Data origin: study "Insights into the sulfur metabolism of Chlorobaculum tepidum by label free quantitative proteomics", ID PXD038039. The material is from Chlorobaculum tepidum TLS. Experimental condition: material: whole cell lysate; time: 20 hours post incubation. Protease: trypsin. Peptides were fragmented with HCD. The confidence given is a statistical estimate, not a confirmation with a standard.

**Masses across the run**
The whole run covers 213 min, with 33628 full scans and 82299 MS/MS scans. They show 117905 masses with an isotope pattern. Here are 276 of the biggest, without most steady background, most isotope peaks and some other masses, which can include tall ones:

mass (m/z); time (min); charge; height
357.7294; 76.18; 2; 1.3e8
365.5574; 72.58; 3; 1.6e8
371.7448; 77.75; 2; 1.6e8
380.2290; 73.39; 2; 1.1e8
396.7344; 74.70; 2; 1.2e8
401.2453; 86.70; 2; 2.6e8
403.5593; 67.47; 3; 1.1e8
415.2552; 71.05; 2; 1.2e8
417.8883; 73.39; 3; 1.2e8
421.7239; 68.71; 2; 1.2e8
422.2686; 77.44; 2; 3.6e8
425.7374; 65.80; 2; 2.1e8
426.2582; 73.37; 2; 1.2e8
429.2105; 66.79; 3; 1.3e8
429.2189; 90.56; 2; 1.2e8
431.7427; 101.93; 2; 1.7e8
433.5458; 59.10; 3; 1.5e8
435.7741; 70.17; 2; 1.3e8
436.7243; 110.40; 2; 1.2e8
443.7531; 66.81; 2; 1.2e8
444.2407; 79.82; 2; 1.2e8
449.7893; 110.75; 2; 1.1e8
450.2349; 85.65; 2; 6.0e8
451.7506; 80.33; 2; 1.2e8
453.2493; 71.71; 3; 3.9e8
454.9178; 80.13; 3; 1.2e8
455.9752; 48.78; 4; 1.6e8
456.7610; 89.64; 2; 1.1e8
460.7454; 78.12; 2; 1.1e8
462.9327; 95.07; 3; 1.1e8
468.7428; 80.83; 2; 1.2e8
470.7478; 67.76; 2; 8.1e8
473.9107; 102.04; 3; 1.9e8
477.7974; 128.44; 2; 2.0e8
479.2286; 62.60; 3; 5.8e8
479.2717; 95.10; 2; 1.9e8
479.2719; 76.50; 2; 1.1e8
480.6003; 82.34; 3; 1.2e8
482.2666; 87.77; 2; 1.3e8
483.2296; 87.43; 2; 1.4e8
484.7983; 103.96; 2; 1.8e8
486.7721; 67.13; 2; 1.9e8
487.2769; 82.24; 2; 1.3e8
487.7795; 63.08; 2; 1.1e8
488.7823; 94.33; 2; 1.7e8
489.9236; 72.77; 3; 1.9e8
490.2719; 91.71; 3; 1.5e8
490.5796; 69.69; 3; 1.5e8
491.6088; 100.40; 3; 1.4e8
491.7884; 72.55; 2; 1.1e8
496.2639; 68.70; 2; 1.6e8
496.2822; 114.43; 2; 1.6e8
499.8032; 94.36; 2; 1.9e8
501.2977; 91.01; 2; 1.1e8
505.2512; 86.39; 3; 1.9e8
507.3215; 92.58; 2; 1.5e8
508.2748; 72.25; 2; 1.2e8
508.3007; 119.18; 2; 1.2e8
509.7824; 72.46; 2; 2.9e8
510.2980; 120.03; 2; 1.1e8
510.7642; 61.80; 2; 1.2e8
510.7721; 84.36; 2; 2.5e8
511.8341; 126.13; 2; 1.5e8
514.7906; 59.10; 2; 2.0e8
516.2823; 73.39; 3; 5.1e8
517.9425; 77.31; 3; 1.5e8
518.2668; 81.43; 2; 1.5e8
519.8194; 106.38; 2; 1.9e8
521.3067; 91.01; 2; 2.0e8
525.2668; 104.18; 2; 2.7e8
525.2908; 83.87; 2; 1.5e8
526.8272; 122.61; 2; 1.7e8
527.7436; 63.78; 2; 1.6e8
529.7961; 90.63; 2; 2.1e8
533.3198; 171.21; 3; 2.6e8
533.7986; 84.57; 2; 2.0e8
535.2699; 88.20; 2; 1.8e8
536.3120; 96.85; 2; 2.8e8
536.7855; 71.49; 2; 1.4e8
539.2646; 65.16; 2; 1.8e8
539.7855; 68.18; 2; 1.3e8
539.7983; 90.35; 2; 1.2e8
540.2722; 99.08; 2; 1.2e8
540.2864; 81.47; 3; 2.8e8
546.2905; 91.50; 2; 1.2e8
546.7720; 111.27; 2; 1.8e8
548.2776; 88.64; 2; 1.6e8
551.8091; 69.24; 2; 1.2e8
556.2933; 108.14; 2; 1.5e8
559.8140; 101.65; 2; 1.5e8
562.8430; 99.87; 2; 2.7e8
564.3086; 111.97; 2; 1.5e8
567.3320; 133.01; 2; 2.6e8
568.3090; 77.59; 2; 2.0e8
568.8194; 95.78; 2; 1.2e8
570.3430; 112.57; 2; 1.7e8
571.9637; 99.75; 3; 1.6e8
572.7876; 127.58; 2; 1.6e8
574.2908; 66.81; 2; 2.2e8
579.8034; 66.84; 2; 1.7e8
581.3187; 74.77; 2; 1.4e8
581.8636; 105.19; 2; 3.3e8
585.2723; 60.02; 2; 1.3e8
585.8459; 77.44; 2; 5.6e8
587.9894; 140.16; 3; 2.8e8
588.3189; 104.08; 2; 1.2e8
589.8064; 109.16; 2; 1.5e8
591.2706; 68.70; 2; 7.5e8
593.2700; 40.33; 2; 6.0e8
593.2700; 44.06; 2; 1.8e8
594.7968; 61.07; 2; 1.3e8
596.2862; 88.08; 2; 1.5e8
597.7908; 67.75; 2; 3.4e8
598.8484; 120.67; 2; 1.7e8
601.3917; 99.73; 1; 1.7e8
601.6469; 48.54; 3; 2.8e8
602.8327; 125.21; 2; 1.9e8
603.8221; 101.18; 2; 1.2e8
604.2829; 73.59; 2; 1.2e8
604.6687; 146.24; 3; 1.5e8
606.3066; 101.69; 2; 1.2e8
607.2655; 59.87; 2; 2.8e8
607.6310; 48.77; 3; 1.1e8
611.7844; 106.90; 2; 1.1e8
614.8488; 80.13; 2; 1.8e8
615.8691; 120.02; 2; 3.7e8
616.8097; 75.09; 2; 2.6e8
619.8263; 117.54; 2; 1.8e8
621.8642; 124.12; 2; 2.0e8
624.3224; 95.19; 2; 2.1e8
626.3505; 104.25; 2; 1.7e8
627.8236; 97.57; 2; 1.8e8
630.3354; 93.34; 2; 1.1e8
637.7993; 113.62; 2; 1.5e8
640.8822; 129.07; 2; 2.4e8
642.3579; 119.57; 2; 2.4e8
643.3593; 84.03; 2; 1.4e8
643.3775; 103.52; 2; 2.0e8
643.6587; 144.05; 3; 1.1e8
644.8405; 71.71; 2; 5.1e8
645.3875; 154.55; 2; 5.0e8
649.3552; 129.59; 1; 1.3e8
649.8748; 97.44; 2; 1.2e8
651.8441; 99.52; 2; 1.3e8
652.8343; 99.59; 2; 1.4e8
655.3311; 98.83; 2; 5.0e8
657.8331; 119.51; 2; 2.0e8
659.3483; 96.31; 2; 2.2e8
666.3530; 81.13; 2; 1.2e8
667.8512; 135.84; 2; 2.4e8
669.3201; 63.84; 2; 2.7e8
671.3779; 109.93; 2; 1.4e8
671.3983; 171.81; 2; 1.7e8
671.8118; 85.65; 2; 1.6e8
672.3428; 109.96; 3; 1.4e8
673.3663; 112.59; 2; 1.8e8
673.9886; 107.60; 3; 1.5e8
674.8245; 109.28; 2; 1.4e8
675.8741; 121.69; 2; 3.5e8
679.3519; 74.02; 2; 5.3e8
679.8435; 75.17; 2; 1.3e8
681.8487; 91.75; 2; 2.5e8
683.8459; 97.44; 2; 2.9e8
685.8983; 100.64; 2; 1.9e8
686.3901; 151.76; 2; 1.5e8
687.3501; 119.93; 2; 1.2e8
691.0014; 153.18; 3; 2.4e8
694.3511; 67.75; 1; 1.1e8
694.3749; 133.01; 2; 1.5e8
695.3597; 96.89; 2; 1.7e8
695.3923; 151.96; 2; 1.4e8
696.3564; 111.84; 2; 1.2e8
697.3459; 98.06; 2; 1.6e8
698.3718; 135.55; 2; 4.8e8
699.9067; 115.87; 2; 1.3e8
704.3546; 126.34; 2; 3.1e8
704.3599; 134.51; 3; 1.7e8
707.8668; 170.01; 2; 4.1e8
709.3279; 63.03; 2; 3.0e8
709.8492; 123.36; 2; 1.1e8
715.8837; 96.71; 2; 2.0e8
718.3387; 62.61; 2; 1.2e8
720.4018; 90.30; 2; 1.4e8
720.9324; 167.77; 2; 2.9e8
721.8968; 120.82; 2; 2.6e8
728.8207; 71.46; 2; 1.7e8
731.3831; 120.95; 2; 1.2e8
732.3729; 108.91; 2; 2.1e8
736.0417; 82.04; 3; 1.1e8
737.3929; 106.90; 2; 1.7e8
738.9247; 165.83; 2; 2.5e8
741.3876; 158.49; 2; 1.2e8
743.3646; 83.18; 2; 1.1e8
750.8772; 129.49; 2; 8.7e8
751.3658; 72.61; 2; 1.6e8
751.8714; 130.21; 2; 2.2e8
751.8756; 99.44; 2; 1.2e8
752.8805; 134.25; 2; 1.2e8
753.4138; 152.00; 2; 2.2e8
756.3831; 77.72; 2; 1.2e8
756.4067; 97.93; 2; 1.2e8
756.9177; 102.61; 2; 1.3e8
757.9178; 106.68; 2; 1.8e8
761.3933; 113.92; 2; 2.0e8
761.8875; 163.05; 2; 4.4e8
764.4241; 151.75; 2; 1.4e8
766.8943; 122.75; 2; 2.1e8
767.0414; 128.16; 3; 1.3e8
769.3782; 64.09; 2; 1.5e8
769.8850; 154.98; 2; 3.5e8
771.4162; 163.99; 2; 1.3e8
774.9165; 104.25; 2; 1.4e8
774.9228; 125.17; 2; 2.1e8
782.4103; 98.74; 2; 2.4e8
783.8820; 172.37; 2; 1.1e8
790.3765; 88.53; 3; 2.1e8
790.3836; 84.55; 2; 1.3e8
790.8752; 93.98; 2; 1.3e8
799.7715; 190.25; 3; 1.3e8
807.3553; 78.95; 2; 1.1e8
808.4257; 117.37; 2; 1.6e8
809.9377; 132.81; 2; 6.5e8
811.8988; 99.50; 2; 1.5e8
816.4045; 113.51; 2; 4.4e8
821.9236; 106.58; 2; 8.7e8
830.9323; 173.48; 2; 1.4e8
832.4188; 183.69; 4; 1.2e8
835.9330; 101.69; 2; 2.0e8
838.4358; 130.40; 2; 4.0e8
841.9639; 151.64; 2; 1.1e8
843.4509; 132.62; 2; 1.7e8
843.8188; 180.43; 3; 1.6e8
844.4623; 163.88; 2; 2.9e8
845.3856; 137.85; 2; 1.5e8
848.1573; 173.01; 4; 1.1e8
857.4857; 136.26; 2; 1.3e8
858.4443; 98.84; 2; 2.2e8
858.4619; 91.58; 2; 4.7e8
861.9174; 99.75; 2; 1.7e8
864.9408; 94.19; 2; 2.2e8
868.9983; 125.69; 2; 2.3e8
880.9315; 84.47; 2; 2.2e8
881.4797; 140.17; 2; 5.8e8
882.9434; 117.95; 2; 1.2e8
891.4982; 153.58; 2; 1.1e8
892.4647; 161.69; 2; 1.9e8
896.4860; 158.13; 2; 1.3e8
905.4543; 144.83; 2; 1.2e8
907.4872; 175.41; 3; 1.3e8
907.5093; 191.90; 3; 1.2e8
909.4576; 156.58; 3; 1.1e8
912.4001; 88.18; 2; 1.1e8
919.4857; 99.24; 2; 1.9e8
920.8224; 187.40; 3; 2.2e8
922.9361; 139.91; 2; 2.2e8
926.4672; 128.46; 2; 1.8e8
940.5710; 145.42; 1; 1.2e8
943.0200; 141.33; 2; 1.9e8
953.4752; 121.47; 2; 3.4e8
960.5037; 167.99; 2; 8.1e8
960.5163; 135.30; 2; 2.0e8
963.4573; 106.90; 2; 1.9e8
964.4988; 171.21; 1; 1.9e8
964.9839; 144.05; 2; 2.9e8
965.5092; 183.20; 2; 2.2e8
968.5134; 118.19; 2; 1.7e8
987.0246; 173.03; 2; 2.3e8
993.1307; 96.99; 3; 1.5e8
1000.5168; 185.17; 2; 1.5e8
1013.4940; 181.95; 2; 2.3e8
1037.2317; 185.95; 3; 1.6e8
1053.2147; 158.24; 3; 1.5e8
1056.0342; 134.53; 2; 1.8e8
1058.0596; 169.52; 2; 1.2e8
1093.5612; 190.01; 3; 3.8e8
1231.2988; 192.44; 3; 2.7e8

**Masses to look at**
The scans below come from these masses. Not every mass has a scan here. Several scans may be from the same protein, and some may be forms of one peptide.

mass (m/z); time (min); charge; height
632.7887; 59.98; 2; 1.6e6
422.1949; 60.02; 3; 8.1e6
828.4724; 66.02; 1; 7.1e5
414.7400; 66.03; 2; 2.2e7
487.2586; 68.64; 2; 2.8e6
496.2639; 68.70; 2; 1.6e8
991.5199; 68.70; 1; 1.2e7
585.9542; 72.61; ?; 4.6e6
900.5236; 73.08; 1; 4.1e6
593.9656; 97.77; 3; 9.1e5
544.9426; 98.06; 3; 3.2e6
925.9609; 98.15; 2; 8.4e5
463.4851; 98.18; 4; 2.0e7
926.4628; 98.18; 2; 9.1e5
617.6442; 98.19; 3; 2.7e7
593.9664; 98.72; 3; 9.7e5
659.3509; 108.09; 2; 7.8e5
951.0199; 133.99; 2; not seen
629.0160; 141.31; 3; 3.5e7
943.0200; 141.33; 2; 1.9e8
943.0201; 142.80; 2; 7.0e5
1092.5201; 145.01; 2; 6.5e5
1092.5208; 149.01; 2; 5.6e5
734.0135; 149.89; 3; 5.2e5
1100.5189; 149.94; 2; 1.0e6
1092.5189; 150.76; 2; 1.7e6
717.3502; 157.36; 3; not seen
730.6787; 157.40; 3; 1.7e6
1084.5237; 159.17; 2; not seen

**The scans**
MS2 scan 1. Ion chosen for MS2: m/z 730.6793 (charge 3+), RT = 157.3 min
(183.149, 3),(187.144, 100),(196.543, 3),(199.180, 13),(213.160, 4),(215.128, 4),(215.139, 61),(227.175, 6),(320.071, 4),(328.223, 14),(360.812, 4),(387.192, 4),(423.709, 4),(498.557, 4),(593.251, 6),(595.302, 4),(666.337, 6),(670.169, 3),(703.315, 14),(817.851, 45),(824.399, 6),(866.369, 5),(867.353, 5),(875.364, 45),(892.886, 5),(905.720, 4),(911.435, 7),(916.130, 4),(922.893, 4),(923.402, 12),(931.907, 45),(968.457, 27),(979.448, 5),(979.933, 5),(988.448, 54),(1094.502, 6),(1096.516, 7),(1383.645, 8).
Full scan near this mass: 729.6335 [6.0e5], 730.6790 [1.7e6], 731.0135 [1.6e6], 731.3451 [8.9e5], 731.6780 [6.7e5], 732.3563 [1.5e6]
Candidates:
#1 TLLLDGGDTWQGSGTAFWSR with a sodium ion in place of a proton (+21.982 Da) (unlocalised) (prob. 0.90)
Protein: Sulfur oxidation protein SoxB (soxB, Q8KDM5)
Explained peaks:
595.302  y4
666.337  y5
824.399  y7
911.435  y8
968.457  y9
1096.516  y10
1383.645  y12
817.851  y15²⁺
875.364  y16²⁺
931.907  y17²⁺
988.448  y18²⁺
215.139  b2
328.223  b3
922.893  y17-H2O²⁺
979.448  y18-H2O²⁺
979.933  y18-NH3²⁺
187.144  a2
199.180  internal LL-CO
227.175  internal LL

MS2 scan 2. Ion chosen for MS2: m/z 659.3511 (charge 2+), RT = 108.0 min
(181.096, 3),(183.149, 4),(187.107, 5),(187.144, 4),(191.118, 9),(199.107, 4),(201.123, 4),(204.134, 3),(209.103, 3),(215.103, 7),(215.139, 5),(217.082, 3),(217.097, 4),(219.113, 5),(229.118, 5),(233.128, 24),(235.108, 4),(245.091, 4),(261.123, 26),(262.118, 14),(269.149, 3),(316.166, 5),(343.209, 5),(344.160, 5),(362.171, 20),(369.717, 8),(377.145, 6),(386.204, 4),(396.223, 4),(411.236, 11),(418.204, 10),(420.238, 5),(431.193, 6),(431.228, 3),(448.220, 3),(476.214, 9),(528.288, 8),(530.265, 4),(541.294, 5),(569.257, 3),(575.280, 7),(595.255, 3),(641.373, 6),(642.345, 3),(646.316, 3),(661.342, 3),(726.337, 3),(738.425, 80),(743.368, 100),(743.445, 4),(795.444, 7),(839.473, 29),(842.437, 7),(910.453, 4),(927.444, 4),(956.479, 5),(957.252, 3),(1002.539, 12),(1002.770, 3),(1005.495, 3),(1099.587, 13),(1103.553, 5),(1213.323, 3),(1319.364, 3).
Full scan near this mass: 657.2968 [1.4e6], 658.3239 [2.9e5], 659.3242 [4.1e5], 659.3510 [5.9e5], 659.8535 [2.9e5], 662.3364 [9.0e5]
Candidates:
#1 AFPYTPIANPAR (prob. 0.99)
Protein: Sulfur oxidation protein SoxB (soxB, Q8KDM5)
Explained peaks:
343.209  y3
528.288  y5
641.373  y6
738.425  y7
369.717  y7²⁺
839.473  y8
420.238  y8²⁺
1002.539  y9
1099.587  y10
219.113  b2
316.166  b3
411.236  y8-H2O²⁺
541.294  y10-H2O²⁺
191.118  a2
344.160  internal PYT-H2O
362.171  internal PYT
396.223  internal PIAN

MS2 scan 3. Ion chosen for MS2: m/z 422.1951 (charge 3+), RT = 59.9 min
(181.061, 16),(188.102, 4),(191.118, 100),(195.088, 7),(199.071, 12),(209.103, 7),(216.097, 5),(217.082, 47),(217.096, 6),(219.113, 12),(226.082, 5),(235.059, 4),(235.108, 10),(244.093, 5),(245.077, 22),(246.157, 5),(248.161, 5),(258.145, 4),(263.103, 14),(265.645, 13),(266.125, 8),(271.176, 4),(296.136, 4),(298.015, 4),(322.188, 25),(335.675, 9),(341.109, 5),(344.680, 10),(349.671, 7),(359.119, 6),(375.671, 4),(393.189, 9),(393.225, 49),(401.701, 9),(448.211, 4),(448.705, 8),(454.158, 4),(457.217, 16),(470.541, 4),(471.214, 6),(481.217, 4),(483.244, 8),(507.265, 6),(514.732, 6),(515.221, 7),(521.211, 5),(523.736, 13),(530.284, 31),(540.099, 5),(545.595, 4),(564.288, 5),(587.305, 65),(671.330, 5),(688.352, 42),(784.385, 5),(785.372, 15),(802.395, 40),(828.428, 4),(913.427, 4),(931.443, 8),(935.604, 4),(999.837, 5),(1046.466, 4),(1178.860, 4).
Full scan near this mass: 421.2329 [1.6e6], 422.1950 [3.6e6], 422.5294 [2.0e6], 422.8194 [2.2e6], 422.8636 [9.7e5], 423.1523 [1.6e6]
Candidates:
#1 AFDENTGHAFR (prob. 0.99)
Protein: Sulfur oxidation protein SoxB (soxB, Q8KDM5)
Explained peaks:
322.188  y2
393.225  y3
530.284  y4
265.645  y4²⁺
587.305  y5
688.352  y6
344.680  y6²⁺
802.395  y7
401.701  y7²⁺
931.443  y8
1046.466  y9
523.736  y9²⁺
219.113  b2
671.330  y6-NH3
335.675  y6-H2O²⁺
784.385  y7-H2O
785.372  y7-NH3
393.189  y7-NH3²⁺
913.427  y8-H2O
457.217  y8-H2O²⁺
514.732  y9-H2O²⁺
515.221  y9-NH3²⁺
191.118  a2
188.102  internal NT-CO
195.088  internal GH
209.103  internal HA
216.097  internal NT
217.082  internal DE-CO
226.082  internal EN-H2O
235.108  internal FD-CO
244.093  internal EN
245.077  internal DE
263.103  internal FD
266.125  internal GHA
296.136  internal TGH
341.109  internal DEN-H2O
359.119  internal DEN

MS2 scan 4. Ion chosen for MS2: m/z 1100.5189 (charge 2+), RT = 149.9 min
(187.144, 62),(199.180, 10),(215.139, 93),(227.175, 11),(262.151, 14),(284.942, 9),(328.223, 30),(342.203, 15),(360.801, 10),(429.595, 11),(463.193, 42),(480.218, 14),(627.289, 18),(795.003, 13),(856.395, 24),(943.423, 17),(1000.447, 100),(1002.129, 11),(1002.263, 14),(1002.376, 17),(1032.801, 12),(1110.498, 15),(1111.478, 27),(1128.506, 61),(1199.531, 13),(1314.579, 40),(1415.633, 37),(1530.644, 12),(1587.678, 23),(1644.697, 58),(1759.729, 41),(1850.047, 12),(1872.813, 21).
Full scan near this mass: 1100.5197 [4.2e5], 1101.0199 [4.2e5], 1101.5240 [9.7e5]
Candidates:
#1 TLLLDGGDTWQGSGTAFW(+31.99)SR (prob. 0.90)
Protein: Sulfur oxidation protein SoxB (soxB, Q8KDM5)
Explained peaks:
262.151  y2
480.218  y3
627.289  y4
856.395  y7
943.423  y8
1000.447  y9
1128.506  y10
1314.579  y11
1415.633  y12
1587.678  y14
1644.697  y15
1759.729  y16
1872.813  y17
215.139  b2
328.223  b3
463.193  y3-NH3
1110.498  y10-H2O
1111.478  y10-NH3
187.144  a2
199.180  internal LL-CO
227.175  internal LL
342.203  internal LLD

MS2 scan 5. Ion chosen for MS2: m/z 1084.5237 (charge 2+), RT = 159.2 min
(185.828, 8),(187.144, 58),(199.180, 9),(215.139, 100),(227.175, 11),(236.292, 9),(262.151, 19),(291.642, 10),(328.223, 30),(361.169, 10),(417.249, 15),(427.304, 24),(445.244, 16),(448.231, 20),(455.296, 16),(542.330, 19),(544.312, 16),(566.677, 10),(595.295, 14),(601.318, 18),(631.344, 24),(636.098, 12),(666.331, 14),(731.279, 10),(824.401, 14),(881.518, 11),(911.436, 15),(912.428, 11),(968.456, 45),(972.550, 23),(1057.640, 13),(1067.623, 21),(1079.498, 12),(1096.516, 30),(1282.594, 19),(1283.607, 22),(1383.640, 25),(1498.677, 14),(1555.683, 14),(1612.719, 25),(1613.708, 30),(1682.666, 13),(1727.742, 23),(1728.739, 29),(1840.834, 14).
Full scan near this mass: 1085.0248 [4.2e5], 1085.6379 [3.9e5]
Relative to scan 1, this peptide measures about 21.98 Da lighter. Shared peaks include scan 1's b3, y4, y5, y7, y8, y9, y10 and y12.
Candidates:
#1 TLLLDGGDTWQGSGTAFWSR (prob. 0.99)
Protein: Sulfur oxidation protein SoxB (soxB, Q8KDM5)
Explained peaks:
262.151  y2
448.231  y3
595.295  y4
666.331  y5
824.401  y7
911.436  y8
968.456  y9
1096.516  y10
1282.594  y11
1383.640  y12
1498.677  y13
1555.683  y14
1612.719  y15
1727.742  y16
1840.834  y17
215.139  b2
328.223  b3
1079.498  y10-NH3
187.144  a2
199.180  internal LL-CO
227.175  internal LL
1283.607  y11 iso1
1728.739  y16 iso1

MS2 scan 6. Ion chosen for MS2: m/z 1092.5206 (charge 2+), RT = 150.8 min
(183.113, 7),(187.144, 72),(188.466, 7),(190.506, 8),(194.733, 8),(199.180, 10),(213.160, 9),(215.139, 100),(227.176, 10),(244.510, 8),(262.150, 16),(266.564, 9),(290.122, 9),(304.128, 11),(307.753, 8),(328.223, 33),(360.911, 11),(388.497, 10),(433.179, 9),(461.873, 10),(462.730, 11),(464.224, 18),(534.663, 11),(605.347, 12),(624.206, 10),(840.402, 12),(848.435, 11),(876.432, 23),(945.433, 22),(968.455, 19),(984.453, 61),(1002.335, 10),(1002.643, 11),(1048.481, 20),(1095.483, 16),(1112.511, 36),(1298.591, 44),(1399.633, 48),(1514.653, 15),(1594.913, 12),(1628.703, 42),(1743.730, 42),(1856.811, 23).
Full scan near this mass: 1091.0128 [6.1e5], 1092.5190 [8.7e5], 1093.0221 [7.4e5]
Compared with scan 5, this peptide measures about 15.99 Da heavier. Recurring here: scan 5's b2, b3 and y2. Moved by the same mass: that scan's y3 to 464.224, y7 to 840.402, y9 to 984.453, y10 to 1112.511, y11 to 1298.591.
Candidates:
#1 TLLLDGGDTWQGSGTAFW(+15.99)SR (prob. 0.90)
Protein: Sulfur oxidation protein SoxB (soxB, Q8KDM5)
Explained peaks:
262.150  y2
464.224  y3
840.402  y7
984.453  y9
1112.511  y10
1298.591  y11
1399.633  y12
1514.653  y13
1628.703  y15
1743.730  y16
1856.811  y17
215.139  b2
328.223  b3
1095.483  y10-NH3
187.144  a2
199.180  internal LL-CO
227.176  internal LL

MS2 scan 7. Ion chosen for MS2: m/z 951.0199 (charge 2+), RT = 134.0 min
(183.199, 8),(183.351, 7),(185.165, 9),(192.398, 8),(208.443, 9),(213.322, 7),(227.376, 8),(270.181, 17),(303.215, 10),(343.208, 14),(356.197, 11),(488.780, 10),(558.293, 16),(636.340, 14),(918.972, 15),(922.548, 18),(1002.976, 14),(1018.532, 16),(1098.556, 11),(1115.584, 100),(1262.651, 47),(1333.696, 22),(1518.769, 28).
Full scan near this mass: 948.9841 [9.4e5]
Candidates:
#1 VAVIGQAFPYTP(+15.99)IANPAR (prob. 0.30)
Protein: Sulfur oxidation protein SoxB (soxB, Q8KDM5), if the peptide is right
Explained peaks:
343.208  y3
1018.532  y9
1115.584  y10
558.293  y10²⁺
1262.651  y11
1333.696  y12
1518.769  y14
270.181  b3
1098.556  y10-NH3

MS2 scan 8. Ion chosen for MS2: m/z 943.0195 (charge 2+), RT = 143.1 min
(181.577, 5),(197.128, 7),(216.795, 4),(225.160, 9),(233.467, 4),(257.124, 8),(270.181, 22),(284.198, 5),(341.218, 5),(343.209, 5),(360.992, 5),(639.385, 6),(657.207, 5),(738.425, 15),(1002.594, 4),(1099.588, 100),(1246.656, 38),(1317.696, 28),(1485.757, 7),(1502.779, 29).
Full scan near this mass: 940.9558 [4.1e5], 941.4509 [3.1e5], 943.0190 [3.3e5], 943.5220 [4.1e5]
Relative to scan 2, the neutral mass is about 567.34 Da heavier. Recurring here: scan 2's y3, y7 and y10.
Candidates:
#1 VAVIGQAFPYTPIANPAR (prob. 0.90)
Protein: Sulfur oxidation protein SoxB (soxB, Q8KDM5)
Explained peaks:
343.209  y3
738.425  y7
1099.588  y10
1246.656  y11
1317.696  y12
1502.779  y14
270.181  b3
639.385  b7
1485.757  y14-NH3
257.124  internal GQA
284.198  internal AVI
341.218  internal AVIG

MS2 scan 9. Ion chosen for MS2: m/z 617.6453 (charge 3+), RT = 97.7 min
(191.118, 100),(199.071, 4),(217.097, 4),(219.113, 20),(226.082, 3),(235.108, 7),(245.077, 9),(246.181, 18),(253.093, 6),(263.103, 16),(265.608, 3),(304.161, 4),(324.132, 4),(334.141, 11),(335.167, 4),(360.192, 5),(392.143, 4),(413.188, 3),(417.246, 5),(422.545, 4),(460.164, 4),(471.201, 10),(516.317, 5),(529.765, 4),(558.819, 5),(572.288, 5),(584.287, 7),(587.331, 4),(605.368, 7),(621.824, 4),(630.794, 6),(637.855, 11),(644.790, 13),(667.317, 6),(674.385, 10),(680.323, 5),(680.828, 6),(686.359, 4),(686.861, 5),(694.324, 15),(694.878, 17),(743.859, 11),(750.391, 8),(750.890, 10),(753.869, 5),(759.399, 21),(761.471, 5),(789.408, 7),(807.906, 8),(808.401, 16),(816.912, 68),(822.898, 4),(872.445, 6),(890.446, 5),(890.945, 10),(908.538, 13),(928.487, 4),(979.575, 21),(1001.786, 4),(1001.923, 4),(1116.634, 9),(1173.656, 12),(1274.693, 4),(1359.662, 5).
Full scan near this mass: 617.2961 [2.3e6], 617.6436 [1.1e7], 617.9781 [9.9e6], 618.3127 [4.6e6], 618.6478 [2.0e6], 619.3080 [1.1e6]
Against scan 3, this peptide measures about 586.35 Da heavier. Recurring here: scan 3's b2. Moved by the same mass, divided by the ion's charge: scan 3's y2 to 908.538 (y7 here), y3 to 979.575 (y8 here), y4 to 1116.634 (y9 here), y4²⁺ to 558.819 (y9²⁺ here), y5 to 1173.656 (y10 here).
Candidates:
#1 AFDENTGHAFRPYVVK (prob. 0.99)
Protein: Sulfur oxidation protein SoxB (soxB, Q8KDM5)
Explained peaks:
246.181  y2
605.368  y5
761.471  y6
908.538  y7
979.575  y8
1116.634  y9
558.819  y9²⁺
1173.656  y10
587.331  y10²⁺
1274.693  y11
637.855  y11²⁺
694.878  y12²⁺
759.399  y13²⁺
816.912  y14²⁺
890.446  y15²⁺
219.113  b2
334.141  b3
686.359  y12-NH3²⁺
750.391  y13-H2O²⁺
750.890  y13-NH3²⁺
807.906  y14-H2O²⁺
808.401  y14-NH3²⁺
191.118  a2
235.108  internal FD-CO
245.077  internal DE
263.103  internal FD
360.192  internal PYV
392.143  internal FDE
686.861  y12-NH3²⁺ iso1
890.945  y15²⁺ iso1

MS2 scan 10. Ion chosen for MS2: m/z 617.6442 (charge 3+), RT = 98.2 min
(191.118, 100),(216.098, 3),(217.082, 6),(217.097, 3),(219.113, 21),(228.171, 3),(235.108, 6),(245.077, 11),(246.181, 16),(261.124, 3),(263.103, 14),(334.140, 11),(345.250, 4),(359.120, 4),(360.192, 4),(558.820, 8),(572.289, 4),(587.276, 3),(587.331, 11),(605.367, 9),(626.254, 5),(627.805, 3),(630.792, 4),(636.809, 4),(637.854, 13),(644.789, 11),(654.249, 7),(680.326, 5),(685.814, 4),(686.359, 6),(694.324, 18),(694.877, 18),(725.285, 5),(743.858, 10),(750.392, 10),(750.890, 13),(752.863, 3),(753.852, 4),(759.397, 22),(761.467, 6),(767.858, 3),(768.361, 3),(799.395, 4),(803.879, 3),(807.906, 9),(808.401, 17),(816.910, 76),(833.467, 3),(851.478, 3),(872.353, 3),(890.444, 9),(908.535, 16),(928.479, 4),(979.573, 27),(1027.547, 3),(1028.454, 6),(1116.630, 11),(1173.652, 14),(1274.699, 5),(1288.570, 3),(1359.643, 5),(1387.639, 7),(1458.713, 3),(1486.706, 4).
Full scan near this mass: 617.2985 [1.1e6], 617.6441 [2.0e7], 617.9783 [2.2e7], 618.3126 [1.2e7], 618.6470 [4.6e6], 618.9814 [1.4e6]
Same precursor as scan 9. Recurring here: that scan's y10, y10²⁺, y11, y11²⁺, y12²⁺, y13²⁺, y14²⁺ and y15²⁺.
Candidates:
#1 AFDENTGHAFRPYVVK (prob. 0.99)
Protein: Sulfur oxidation protein SoxB (soxB, Q8KDM5)
Explained peaks:
246.181  y2
345.250  y3
605.367  y5
761.467  y6
908.535  y7
979.573  y8
1116.630  y9
558.820  y9²⁺
1173.652  y10
587.331  y10²⁺
1274.699  y11
637.854  y11²⁺
694.877  y12²⁺
759.397  y13²⁺
816.910  y14²⁺
890.444  y15²⁺
219.113  b2
334.140  b3
872.353  b8
228.171  y2-H2O
686.359  y12-NH3²⁺
750.392  y13-H2O²⁺
750.890  y13-NH3²⁺
807.906  y14-H2O²⁺
808.401  y14-NH3²⁺
191.118  a2
216.098  internal NT
217.082  internal DE-CO
235.108  internal FD-CO
245.077  internal DE
261.124  internal PY
263.103  internal FD
359.120  internal DEN
360.192  internal PYV

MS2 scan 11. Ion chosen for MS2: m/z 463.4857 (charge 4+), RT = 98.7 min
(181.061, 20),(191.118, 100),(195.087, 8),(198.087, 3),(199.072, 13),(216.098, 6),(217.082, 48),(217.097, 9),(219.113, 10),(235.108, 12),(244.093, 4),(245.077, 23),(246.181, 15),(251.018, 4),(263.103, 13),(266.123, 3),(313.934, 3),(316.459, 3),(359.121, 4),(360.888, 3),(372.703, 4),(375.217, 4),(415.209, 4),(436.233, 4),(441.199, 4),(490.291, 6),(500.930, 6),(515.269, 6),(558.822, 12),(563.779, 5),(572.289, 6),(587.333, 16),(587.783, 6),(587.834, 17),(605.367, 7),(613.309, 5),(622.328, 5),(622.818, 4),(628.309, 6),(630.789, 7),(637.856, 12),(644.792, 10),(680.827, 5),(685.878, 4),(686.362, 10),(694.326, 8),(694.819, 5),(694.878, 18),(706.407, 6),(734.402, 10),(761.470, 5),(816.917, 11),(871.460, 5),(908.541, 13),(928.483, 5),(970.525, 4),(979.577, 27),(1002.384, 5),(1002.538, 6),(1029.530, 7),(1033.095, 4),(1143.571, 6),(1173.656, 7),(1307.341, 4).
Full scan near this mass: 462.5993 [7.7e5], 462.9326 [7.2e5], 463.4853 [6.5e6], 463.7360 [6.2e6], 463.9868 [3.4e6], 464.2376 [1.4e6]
The same neutral mass as scan 9, in a different charge state. Shared peaks include that scan's y7, y8, y9²⁺, y10, y10²⁺, y11²⁺, y12²⁺ and y14²⁺.
Candidates:
#1 AFDENTGHAFRPYVVK (prob. 0.99)
Protein: Sulfur oxidation protein SoxB (soxB, Q8KDM5)
Explained peaks:
246.181  y2
605.367  y5
761.470  y6
908.541  y7
979.577  y8
490.291  y8²⁺
558.822  y9²⁺
1173.656  y10
587.333  y10²⁺
637.856  y11²⁺
694.878  y12²⁺
816.917  y14²⁺
219.113  b2
685.878  y12-H2O²⁺
686.362  y12-NH3²⁺
191.118  a2
195.087  internal GH
198.087  internal NT-H2O
216.098  internal NT
217.082  internal DE-CO
235.108  internal FD-CO
244.093  internal EN
245.077  internal DE
263.103  internal FD
266.123  internal GHA
359.121  internal DEN
375.217  internal AFR
587.834  y10²⁺ iso1

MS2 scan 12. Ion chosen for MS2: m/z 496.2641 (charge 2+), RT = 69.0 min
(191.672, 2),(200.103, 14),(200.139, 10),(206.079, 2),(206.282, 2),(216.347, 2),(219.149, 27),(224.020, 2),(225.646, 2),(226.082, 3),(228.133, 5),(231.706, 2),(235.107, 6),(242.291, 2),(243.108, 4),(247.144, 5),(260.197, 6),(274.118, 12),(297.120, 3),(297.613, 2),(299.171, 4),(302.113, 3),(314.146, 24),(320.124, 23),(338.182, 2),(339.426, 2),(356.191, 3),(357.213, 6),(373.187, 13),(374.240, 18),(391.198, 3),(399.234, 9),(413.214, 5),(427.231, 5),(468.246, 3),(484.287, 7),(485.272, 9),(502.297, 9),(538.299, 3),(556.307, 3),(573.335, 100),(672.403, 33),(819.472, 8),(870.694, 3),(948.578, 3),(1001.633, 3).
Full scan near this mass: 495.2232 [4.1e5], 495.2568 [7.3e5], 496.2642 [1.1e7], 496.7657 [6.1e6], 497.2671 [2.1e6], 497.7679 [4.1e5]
Candidates:
#1 GDFVAQNIK (prob. 0.99)
Protein: Sulfur oxidation protein SoxB (soxB, Q8KDM5)
Explained peaks:
260.197  y2
374.240  y3
502.297  y4
573.335  y5
672.403  y6
819.472  y7
320.124  b3
357.213  y3-NH3
484.287  y4-H2O
485.272  y4-NH3
556.307  y5-NH3
302.113  b3-H2O
200.103  internal AQ
200.139  internal NI-CO
219.149  internal FV-CO
228.133  internal NI
243.108  internal QN
247.144  internal FV
299.171  internal VAQ
314.146  internal AQN
356.191  internal QNI
413.214  internal VAQN
427.231  internal AQNI

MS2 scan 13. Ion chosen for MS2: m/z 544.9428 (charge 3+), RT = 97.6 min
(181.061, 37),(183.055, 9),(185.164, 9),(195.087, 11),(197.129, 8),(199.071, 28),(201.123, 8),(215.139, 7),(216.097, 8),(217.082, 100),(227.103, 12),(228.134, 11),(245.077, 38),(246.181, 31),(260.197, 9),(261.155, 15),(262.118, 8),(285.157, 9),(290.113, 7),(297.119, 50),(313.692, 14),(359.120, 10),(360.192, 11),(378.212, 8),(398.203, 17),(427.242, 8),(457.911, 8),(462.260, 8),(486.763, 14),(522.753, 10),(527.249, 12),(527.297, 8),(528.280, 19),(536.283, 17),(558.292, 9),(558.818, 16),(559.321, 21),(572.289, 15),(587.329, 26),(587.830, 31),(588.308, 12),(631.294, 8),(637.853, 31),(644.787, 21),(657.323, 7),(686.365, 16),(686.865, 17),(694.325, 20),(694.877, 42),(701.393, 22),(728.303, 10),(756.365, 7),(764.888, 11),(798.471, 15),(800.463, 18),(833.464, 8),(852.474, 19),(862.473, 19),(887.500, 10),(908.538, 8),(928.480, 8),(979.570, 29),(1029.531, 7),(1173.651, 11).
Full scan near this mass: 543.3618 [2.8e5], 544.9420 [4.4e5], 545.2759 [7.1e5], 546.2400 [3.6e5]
Compared with scan 10, the neutral mass is about 218.10 Da lighter. Shared peaks include scan 10's y2, y7, y8, y9²⁺, y10, y10²⁺, y11²⁺ and y12²⁺.
Candidates:
#1 DENTGHAFRPYVVK (prob. 0.99)
Protein: Sulfur oxidation protein SoxB (soxB, Q8KDM5)
Explained peaks:
246.181  y2
908.538  y7
979.570  y8
558.818  y9²⁺
1173.651  y10
587.329  y10²⁺
637.853  y11²⁺
694.877  y12²⁺
245.077  b2
359.120  b3
644.787  b11²⁺
694.325  b12²⁺
686.365  y12-NH3²⁺
217.082  a2
360.192  internal PYV
559.321  y9²⁺ iso1
587.830  y10²⁺ iso1
686.865  y12-NH3²⁺ iso1

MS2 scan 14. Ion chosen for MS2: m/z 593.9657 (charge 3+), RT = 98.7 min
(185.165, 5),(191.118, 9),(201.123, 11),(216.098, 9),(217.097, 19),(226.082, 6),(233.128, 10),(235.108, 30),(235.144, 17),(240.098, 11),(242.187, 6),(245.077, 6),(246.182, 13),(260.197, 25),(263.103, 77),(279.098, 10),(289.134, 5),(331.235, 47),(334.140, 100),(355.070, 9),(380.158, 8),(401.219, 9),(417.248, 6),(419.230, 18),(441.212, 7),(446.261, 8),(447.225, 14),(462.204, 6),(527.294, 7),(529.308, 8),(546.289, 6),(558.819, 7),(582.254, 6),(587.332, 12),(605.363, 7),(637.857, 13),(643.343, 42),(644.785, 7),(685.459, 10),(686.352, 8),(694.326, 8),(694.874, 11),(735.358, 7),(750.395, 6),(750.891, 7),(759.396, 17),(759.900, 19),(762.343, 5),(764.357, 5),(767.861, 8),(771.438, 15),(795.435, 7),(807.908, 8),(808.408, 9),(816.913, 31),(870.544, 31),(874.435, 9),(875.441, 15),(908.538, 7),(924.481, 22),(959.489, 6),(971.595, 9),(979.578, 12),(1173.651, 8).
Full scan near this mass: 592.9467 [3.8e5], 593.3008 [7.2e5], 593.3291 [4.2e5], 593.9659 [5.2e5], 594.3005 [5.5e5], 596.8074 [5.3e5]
Compared with scan 10, the neutral mass is about 71.04 Da lighter. Shared peaks include that scan's y8, y9²⁺, y10, y10²⁺, y11²⁺, y12²⁺, y13²⁺ and y14²⁺. Shifted by that mass: scan 10's b3 to 263.103 (b2 here).
Candidates:
#1 FDENTGHAFRPYVVK (prob. 0.99)
Protein: Sulfur oxidation protein SoxB (soxB, Q8KDM5)
Explained peaks:
246.182  y2
605.363  y5
908.538  y7
979.578  y8
558.819  y9²⁺
1173.651  y10
587.332  y10²⁺
637.857  y11²⁺
694.874  y12²⁺
759.396  y13²⁺
816.913  y14²⁺
263.103  b2
767.861  b13²⁺
446.261  y7-NH3²⁺
750.395  y13-H2O²⁺
750.891  y13-NH3²⁺
807.908  y14-H2O²⁺
808.408  y14-NH3²⁺
235.108  a2
759.900  y13²⁺ iso1

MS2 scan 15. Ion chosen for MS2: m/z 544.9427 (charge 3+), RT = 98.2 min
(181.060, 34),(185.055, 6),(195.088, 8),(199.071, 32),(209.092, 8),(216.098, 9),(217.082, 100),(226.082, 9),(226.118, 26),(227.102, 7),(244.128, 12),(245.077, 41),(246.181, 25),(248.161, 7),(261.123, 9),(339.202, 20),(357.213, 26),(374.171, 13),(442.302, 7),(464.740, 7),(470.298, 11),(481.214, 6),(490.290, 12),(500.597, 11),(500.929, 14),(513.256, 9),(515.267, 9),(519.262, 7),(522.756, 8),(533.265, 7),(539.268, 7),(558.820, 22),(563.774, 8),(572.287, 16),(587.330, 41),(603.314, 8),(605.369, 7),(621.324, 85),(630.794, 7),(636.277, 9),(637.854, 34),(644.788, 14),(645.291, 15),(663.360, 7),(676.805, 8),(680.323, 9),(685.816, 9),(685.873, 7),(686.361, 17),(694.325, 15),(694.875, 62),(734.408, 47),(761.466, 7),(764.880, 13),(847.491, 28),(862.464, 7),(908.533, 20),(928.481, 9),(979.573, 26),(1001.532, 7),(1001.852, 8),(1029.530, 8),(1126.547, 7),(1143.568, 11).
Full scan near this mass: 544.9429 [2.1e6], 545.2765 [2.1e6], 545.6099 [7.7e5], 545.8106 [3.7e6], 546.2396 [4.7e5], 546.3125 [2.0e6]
Same precursor as scan 13. Recurring here: scan 13's b12²⁺, y2, y7, y8, y9²⁺, y10²⁺, y11²⁺ and y12²⁺.
Candidates:
#1 DENTGHAFRPYVVK (prob. 0.99)
Protein: Sulfur oxidation protein SoxB (soxB, Q8KDM5)
Explained peaks:
246.181  y2
605.369  y5
761.466  y6
908.533  y7
979.573  y8
490.290  y8²⁺
558.820  y9²⁺
587.330  y10²⁺
637.854  y11²⁺
694.875  y12²⁺
245.077  b2
644.788  b11²⁺
694.325  b12²⁺
685.873  y12-H2O²⁺
686.361  y12-NH3²⁺
636.277  b11-NH3²⁺
685.816  b12-NH3²⁺
217.082  a2
539.268  precursor-NH3³⁺
195.088  internal GH
216.098  internal NT
261.123  internal PY
645.291  b11²⁺ iso1

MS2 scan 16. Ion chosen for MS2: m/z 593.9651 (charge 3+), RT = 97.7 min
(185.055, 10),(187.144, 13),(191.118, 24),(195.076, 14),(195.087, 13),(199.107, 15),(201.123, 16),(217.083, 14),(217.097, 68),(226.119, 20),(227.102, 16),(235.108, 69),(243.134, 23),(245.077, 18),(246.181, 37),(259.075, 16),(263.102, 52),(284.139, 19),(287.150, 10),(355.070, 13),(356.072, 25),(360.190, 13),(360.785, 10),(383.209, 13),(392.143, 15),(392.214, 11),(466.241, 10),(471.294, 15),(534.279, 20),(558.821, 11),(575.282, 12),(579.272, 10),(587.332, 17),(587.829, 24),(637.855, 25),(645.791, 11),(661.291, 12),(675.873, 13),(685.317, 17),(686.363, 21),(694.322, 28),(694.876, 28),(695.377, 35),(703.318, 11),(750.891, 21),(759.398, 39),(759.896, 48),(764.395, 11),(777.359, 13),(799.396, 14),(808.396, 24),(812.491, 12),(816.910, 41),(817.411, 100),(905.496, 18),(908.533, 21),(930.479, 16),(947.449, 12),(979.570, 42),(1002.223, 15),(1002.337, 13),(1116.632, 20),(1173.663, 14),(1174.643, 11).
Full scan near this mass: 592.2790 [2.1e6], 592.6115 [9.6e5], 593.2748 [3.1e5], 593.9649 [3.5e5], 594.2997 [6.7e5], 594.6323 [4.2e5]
Same precursor as scan 14. Shared peaks include that scan's y8, y9²⁺, y10, y10²⁺, y11²⁺, y12²⁺, y13²⁺ and y14²⁺.
Candidates:
#1 FDENTGHAFRPYVVK (prob. 0.99)
Protein: Sulfur oxidation protein SoxB (soxB, Q8KDM5)
Explained peaks:
246.181  y2
908.533  y7
979.570  y8
1116.632  y9
558.821  y9²⁺
1173.663  y10
587.332  y10²⁺
637.855  y11²⁺
694.876  y12²⁺
759.398  y13²⁺
816.910  y14²⁺
263.102  b2
392.143  b3
686.363  y12-NH3²⁺
750.891  y13-NH3²⁺
808.396  b14-H2O²⁺
235.108  a2
360.190  internal PYV
587.829  y10²⁺ iso1
695.377  y12²⁺ iso1
759.896  y13²⁺ iso1

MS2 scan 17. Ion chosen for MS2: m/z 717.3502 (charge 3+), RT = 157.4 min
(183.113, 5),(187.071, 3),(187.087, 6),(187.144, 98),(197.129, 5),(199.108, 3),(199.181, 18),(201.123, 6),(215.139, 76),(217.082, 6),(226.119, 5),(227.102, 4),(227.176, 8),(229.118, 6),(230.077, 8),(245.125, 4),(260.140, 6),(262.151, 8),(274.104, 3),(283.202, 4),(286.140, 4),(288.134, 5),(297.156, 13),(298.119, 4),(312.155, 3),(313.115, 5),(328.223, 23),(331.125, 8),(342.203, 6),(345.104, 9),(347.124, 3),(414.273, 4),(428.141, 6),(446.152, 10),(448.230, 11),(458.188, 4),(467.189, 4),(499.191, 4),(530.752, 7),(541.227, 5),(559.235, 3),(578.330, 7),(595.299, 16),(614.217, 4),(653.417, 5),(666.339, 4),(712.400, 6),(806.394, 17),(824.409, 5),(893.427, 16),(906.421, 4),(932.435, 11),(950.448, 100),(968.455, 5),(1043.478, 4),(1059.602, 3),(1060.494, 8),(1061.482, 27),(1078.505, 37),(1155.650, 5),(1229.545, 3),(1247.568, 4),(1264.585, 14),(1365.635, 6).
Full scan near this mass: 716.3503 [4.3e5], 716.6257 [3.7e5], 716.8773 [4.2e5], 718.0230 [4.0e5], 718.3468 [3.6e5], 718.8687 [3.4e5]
Compared with scan 5, this peptide measures about 18.00 Da lighter. The peaks in common include that scan's b2, b3, y2, y3, y4 and y5. Shifted by that mass: scan 5's y7 to 806.394, y8 to 893.427, y9 to 950.448, y10 to 1078.505, y11 to 1264.585.
Candidates:
#1 TLLLDGGDTWQGSGT(-18.01)AFWSR (prob. 0.60)
#2 TLLLDGGDTWQGS(-18.01)GTAFWSR (prob. 0.25)
The doubt is over which residue is modified.
Protein: Sulfur oxidation protein SoxB (soxB, Q8KDM5)
Explained peaks (first sequence):
262.151  y2
448.230  y3
595.299  y4
666.339  y5
806.394  y7
893.427  y8
950.448  y9
1078.505  y10
1264.585  y11
1365.635  y12
968.455  y18²⁺
215.139  b2
328.223  b3
245.125  y2-NH3
932.435  y9-H2O
1060.494  y10-H2O
1061.482  y10-NH3
530.752  y10-H2O²⁺
1247.568  y11-NH3
197.129  b2-H2O
187.144  a2
199.181  internal LL-CO
201.123  internal LD-CO
217.082  internal DT
227.176  internal LL
229.118  internal LD
230.077  internal DGG
260.140  internal TW-CO
274.104  internal GDT
286.140  internal LDG
288.134  internal TW
331.125  internal GGDT
342.203  internal LLD
345.104  internal DGGD

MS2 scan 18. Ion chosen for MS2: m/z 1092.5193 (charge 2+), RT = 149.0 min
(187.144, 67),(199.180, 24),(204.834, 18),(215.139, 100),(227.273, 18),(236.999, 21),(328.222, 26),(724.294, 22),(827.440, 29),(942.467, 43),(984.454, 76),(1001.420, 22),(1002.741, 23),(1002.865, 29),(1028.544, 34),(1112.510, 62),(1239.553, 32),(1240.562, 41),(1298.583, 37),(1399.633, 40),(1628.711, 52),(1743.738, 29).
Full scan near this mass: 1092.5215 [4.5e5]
Candidates:
#1 TLLLDGGDTWQGSGTAFW(+15.99)SR (prob. 0.35)
Protein: Sulfur oxidation protein SoxB (soxB, Q8KDM5), if the peptide is right
Explained peaks:
984.454  y9
1112.510  y10
1298.583  y11
1399.633  y12
1628.711  y15
1743.738  y16
215.139  b2
328.222  b3
187.144  a2

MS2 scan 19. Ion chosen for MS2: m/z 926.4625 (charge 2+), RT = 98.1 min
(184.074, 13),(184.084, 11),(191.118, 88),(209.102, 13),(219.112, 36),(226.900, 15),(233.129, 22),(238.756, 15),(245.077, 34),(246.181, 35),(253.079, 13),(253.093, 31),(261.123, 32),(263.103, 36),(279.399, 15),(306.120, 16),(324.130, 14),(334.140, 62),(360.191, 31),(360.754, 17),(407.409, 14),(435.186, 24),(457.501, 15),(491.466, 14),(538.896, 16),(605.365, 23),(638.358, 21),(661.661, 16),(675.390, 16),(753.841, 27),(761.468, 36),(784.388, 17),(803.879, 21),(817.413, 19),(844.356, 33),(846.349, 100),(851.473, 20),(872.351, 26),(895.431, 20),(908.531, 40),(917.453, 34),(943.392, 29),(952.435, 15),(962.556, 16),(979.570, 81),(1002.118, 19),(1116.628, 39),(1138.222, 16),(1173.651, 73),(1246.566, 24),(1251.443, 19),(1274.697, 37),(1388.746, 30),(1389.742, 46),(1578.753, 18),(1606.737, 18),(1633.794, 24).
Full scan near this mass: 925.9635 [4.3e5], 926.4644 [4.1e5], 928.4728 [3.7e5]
Candidates:
#1 AFDENTGHAFRPYVVK via the M+1 peak (prob. 0.99)
Protein: Sulfur oxidation protein SoxB (soxB, Q8KDM5)
Explained peaks:
246.181  y2
605.365  y5
761.468  y6
908.531  y7
979.570  y8
1116.628  y9
1173.651  y10
1274.697  y11
1388.746  y12
219.112  b2
334.140  b3
872.351  b8
943.392  b9
1246.566  b11
753.841  b13²⁺
191.118  a2
844.356  a8
917.453  precursor-NH3²⁺
209.102  internal HA
233.129  internal PY-CO
245.077  internal DE
261.123  internal PY
263.103  internal FD
360.191  internal PYV
1389.742  y12 iso1

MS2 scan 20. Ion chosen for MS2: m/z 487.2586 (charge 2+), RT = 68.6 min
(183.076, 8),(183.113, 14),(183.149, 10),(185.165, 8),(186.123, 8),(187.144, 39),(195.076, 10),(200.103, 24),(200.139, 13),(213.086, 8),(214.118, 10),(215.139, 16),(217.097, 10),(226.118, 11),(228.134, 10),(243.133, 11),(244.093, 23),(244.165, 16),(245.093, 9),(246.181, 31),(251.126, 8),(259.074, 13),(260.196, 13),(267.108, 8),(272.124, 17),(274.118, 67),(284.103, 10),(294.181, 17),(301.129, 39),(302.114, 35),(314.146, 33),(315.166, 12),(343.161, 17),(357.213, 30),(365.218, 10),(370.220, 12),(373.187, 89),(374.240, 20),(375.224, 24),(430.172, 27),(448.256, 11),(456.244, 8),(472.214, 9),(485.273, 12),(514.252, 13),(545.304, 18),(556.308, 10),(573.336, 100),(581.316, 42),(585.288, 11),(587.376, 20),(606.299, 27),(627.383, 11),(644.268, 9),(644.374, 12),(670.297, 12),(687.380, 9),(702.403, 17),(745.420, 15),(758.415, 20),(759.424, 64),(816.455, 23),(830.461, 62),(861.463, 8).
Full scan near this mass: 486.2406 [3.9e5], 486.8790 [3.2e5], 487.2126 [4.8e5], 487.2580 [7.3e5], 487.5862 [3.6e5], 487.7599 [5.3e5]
Relative to scan 12, the neutral mass is about 18.01 Da lighter. Shared peaks include that scan's y2, y3 and y5. Shifted by that mass: scan 12's b3 to 302.114.
Candidates:
#1 GD(-18.01)FVAQNIK (prob. 0.85)
Protein: Sulfur oxidation protein SoxB (soxB, Q8KDM5)
Explained peaks:
260.196  y2
374.240  y3
573.336  y5
302.114  b3
472.214  b5
357.213  y3-NH3
485.273  y4-NH3
556.308  y5-NH3
284.103  b3-H2O
274.118  a3
314.146  internal AQN

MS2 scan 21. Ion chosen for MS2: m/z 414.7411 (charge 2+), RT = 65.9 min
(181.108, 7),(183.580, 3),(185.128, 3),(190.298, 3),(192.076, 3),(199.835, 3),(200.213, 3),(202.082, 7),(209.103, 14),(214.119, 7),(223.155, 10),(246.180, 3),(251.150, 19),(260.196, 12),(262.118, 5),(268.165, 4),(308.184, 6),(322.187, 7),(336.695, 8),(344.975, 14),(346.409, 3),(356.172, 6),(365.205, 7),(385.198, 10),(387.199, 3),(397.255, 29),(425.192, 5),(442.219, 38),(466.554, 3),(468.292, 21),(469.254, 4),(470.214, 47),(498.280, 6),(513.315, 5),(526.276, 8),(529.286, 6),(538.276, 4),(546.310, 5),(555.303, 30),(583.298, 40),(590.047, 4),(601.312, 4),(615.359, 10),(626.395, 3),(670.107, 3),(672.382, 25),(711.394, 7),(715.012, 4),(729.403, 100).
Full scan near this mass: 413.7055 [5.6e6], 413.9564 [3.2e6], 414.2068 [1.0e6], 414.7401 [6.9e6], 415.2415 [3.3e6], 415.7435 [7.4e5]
Candidates:
#1 VGGFAHLK (prob. 0.99)
Protein: Sulfur oxidation protein SoxB (soxB, Q8KDM5)
Explained peaks:
260.196  y2
397.255  y3
468.292  y4
615.359  y5
308.184  y5²⁺
672.382  y6
336.695  y6²⁺
729.403  y7
365.205  y7²⁺
214.119  b3
262.118  internal GGF
322.187  internal AHL
356.172  internal FAH
469.254  internal FAHL

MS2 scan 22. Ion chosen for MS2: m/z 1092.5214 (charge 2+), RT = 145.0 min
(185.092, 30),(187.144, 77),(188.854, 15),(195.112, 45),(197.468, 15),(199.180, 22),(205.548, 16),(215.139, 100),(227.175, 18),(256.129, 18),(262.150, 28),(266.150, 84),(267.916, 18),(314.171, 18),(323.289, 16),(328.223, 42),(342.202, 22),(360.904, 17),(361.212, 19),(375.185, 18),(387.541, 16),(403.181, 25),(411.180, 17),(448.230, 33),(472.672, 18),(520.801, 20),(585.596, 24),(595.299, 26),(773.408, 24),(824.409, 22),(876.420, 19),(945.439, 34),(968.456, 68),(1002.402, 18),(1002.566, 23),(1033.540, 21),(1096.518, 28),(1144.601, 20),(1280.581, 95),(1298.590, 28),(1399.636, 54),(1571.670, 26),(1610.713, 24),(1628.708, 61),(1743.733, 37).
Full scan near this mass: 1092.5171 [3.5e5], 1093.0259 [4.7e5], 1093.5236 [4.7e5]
The same precursor as scan 6, but 6 min earlier. A modification may sit on another residue here, which would move the fragments between the two sites. The peaks in common include scan 6's b2, b3, y2, y11, y12, y15 and y16.
Candidates:
#1 TLLLDGGDTW(+15.99)QGSGTAFWSR (prob. 0.90)
Protein: Sulfur oxidation protein SoxB (soxB, Q8KDM5)
Explained peaks:
262.150  y2
448.230  y3
595.299  y4
824.409  y7
968.456  y9
1096.518  y10
1298.590  y11
1399.636  y12
1628.708  y15
1743.733  y16
215.139  b2
328.223  b3
1280.581  y11-H2O
187.144  a2
199.180  internal LL-CO
227.175  internal LL
342.202  internal LLD

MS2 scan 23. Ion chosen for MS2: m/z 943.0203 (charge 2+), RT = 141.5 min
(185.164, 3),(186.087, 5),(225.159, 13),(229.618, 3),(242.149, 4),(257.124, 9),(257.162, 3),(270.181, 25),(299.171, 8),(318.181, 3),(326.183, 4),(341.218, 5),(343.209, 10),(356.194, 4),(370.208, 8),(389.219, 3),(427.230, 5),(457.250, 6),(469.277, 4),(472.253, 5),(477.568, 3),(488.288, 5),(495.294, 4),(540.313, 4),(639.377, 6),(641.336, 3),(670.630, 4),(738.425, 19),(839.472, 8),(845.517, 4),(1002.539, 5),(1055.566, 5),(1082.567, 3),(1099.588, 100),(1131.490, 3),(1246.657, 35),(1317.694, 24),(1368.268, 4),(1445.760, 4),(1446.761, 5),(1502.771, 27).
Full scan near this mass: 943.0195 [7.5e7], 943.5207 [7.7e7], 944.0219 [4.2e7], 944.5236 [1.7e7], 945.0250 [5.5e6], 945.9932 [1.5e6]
Same precursor as scan 8, but 2 min earlier. The peaks in common include scan 8's b3, b7, y3, y7, y10, y11, y12 and y14.
Candidates:
#1 VAVIGQAFPYTPIANPAR (prob. 0.99)
Protein: Sulfur oxidation protein SoxB (soxB, Q8KDM5)
Explained peaks:
343.209  y3
457.250  y4
738.425  y7
839.472  y8
1002.539  y9
1099.588  y10
1246.657  y11
1317.694  y12
1445.760  y13
1502.771  y14
270.181  b3
639.377  b7
326.183  y3-NH3
1082.567  y10-NH3
186.087  internal GQ
257.124  internal GQA
299.171  internal IGQ
341.218  internal AVIG
370.208  internal IGQA
1446.761  y13 iso1

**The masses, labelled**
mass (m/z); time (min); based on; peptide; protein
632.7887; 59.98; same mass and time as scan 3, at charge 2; AFDENTGHAFR; soxB
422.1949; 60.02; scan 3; AFDENTGHAFR; soxB
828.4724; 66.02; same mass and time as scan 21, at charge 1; VGGFAHLK; soxB
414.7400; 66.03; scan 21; VGGFAHLK; soxB
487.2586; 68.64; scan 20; GD(-18.01)FVAQNIK; soxB
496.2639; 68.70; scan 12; GDFVAQNIK; soxB
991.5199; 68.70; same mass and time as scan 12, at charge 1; GDFVAQNIK; soxB
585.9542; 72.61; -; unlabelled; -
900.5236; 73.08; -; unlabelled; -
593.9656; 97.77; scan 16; FDENTGHAFRPYVVK; soxB
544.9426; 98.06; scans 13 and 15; DENTGHAFRPYVVK; soxB
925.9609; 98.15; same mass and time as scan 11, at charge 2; AFDENTGHAFRPYVVK; soxB
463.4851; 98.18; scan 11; AFDENTGHAFRPYVVK; soxB
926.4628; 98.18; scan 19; AFDENTGHAFRPYVVK via the M+1 peak; soxB
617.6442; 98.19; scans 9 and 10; AFDENTGHAFRPYVVK; soxB
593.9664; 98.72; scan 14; FDENTGHAFRPYVVK; soxB
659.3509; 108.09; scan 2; AFPYTPIANPAR; soxB
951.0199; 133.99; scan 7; VAVIGQAFPYTP(+15.99)IANPAR (only a guess); soxB, if the peptide is right
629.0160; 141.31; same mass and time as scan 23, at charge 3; VAVIGQAFPYTPIANPAR; soxB
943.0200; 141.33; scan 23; VAVIGQAFPYTPIANPAR; soxB
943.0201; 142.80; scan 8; VAVIGQAFPYTPIANPAR; soxB
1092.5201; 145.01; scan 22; TLLLDGGDTW(+15.99)QGSGTAFWSR; soxB
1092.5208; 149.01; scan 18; TLLLDGGDTWQGSGTAFW(+15.99)SR (only a guess); soxB, if the peptide is right
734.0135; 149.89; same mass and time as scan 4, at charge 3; TLLLDGGDTWQGSGTAFW(+31.99)SR; soxB
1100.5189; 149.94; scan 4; TLLLDGGDTWQGSGTAFW(+31.99)SR; soxB
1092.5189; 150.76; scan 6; TLLLDGGDTWQGSGTAFW(+15.99)SR; soxB
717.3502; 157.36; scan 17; TLLLDGGDTWQGSGT(-18.01)AFWSR (site uncertain); soxB
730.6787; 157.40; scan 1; TLLLDGGDTWQGSGTAFWSR, carrying a sodium ion in place of a proton (+21.982 Da) at an undetermined site; soxB
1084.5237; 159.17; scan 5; TLLLDGGDTWQGSGTAFWSR; soxB

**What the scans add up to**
- Scans 1, 2, 3, 4, 5, 6, 8, 9, 10, 11, 12, 13, 14, 15, 16, 17, 19, 20, 21, 22 and 23: 9 peptides of Sulfur oxidation protein SoxB (soxB, Q8KDM5). These scans cover residues 147-154, 169-188, 226-234, 246-261 and 268-285 of its 616 residues. Scans 7 and 18 may belong here too.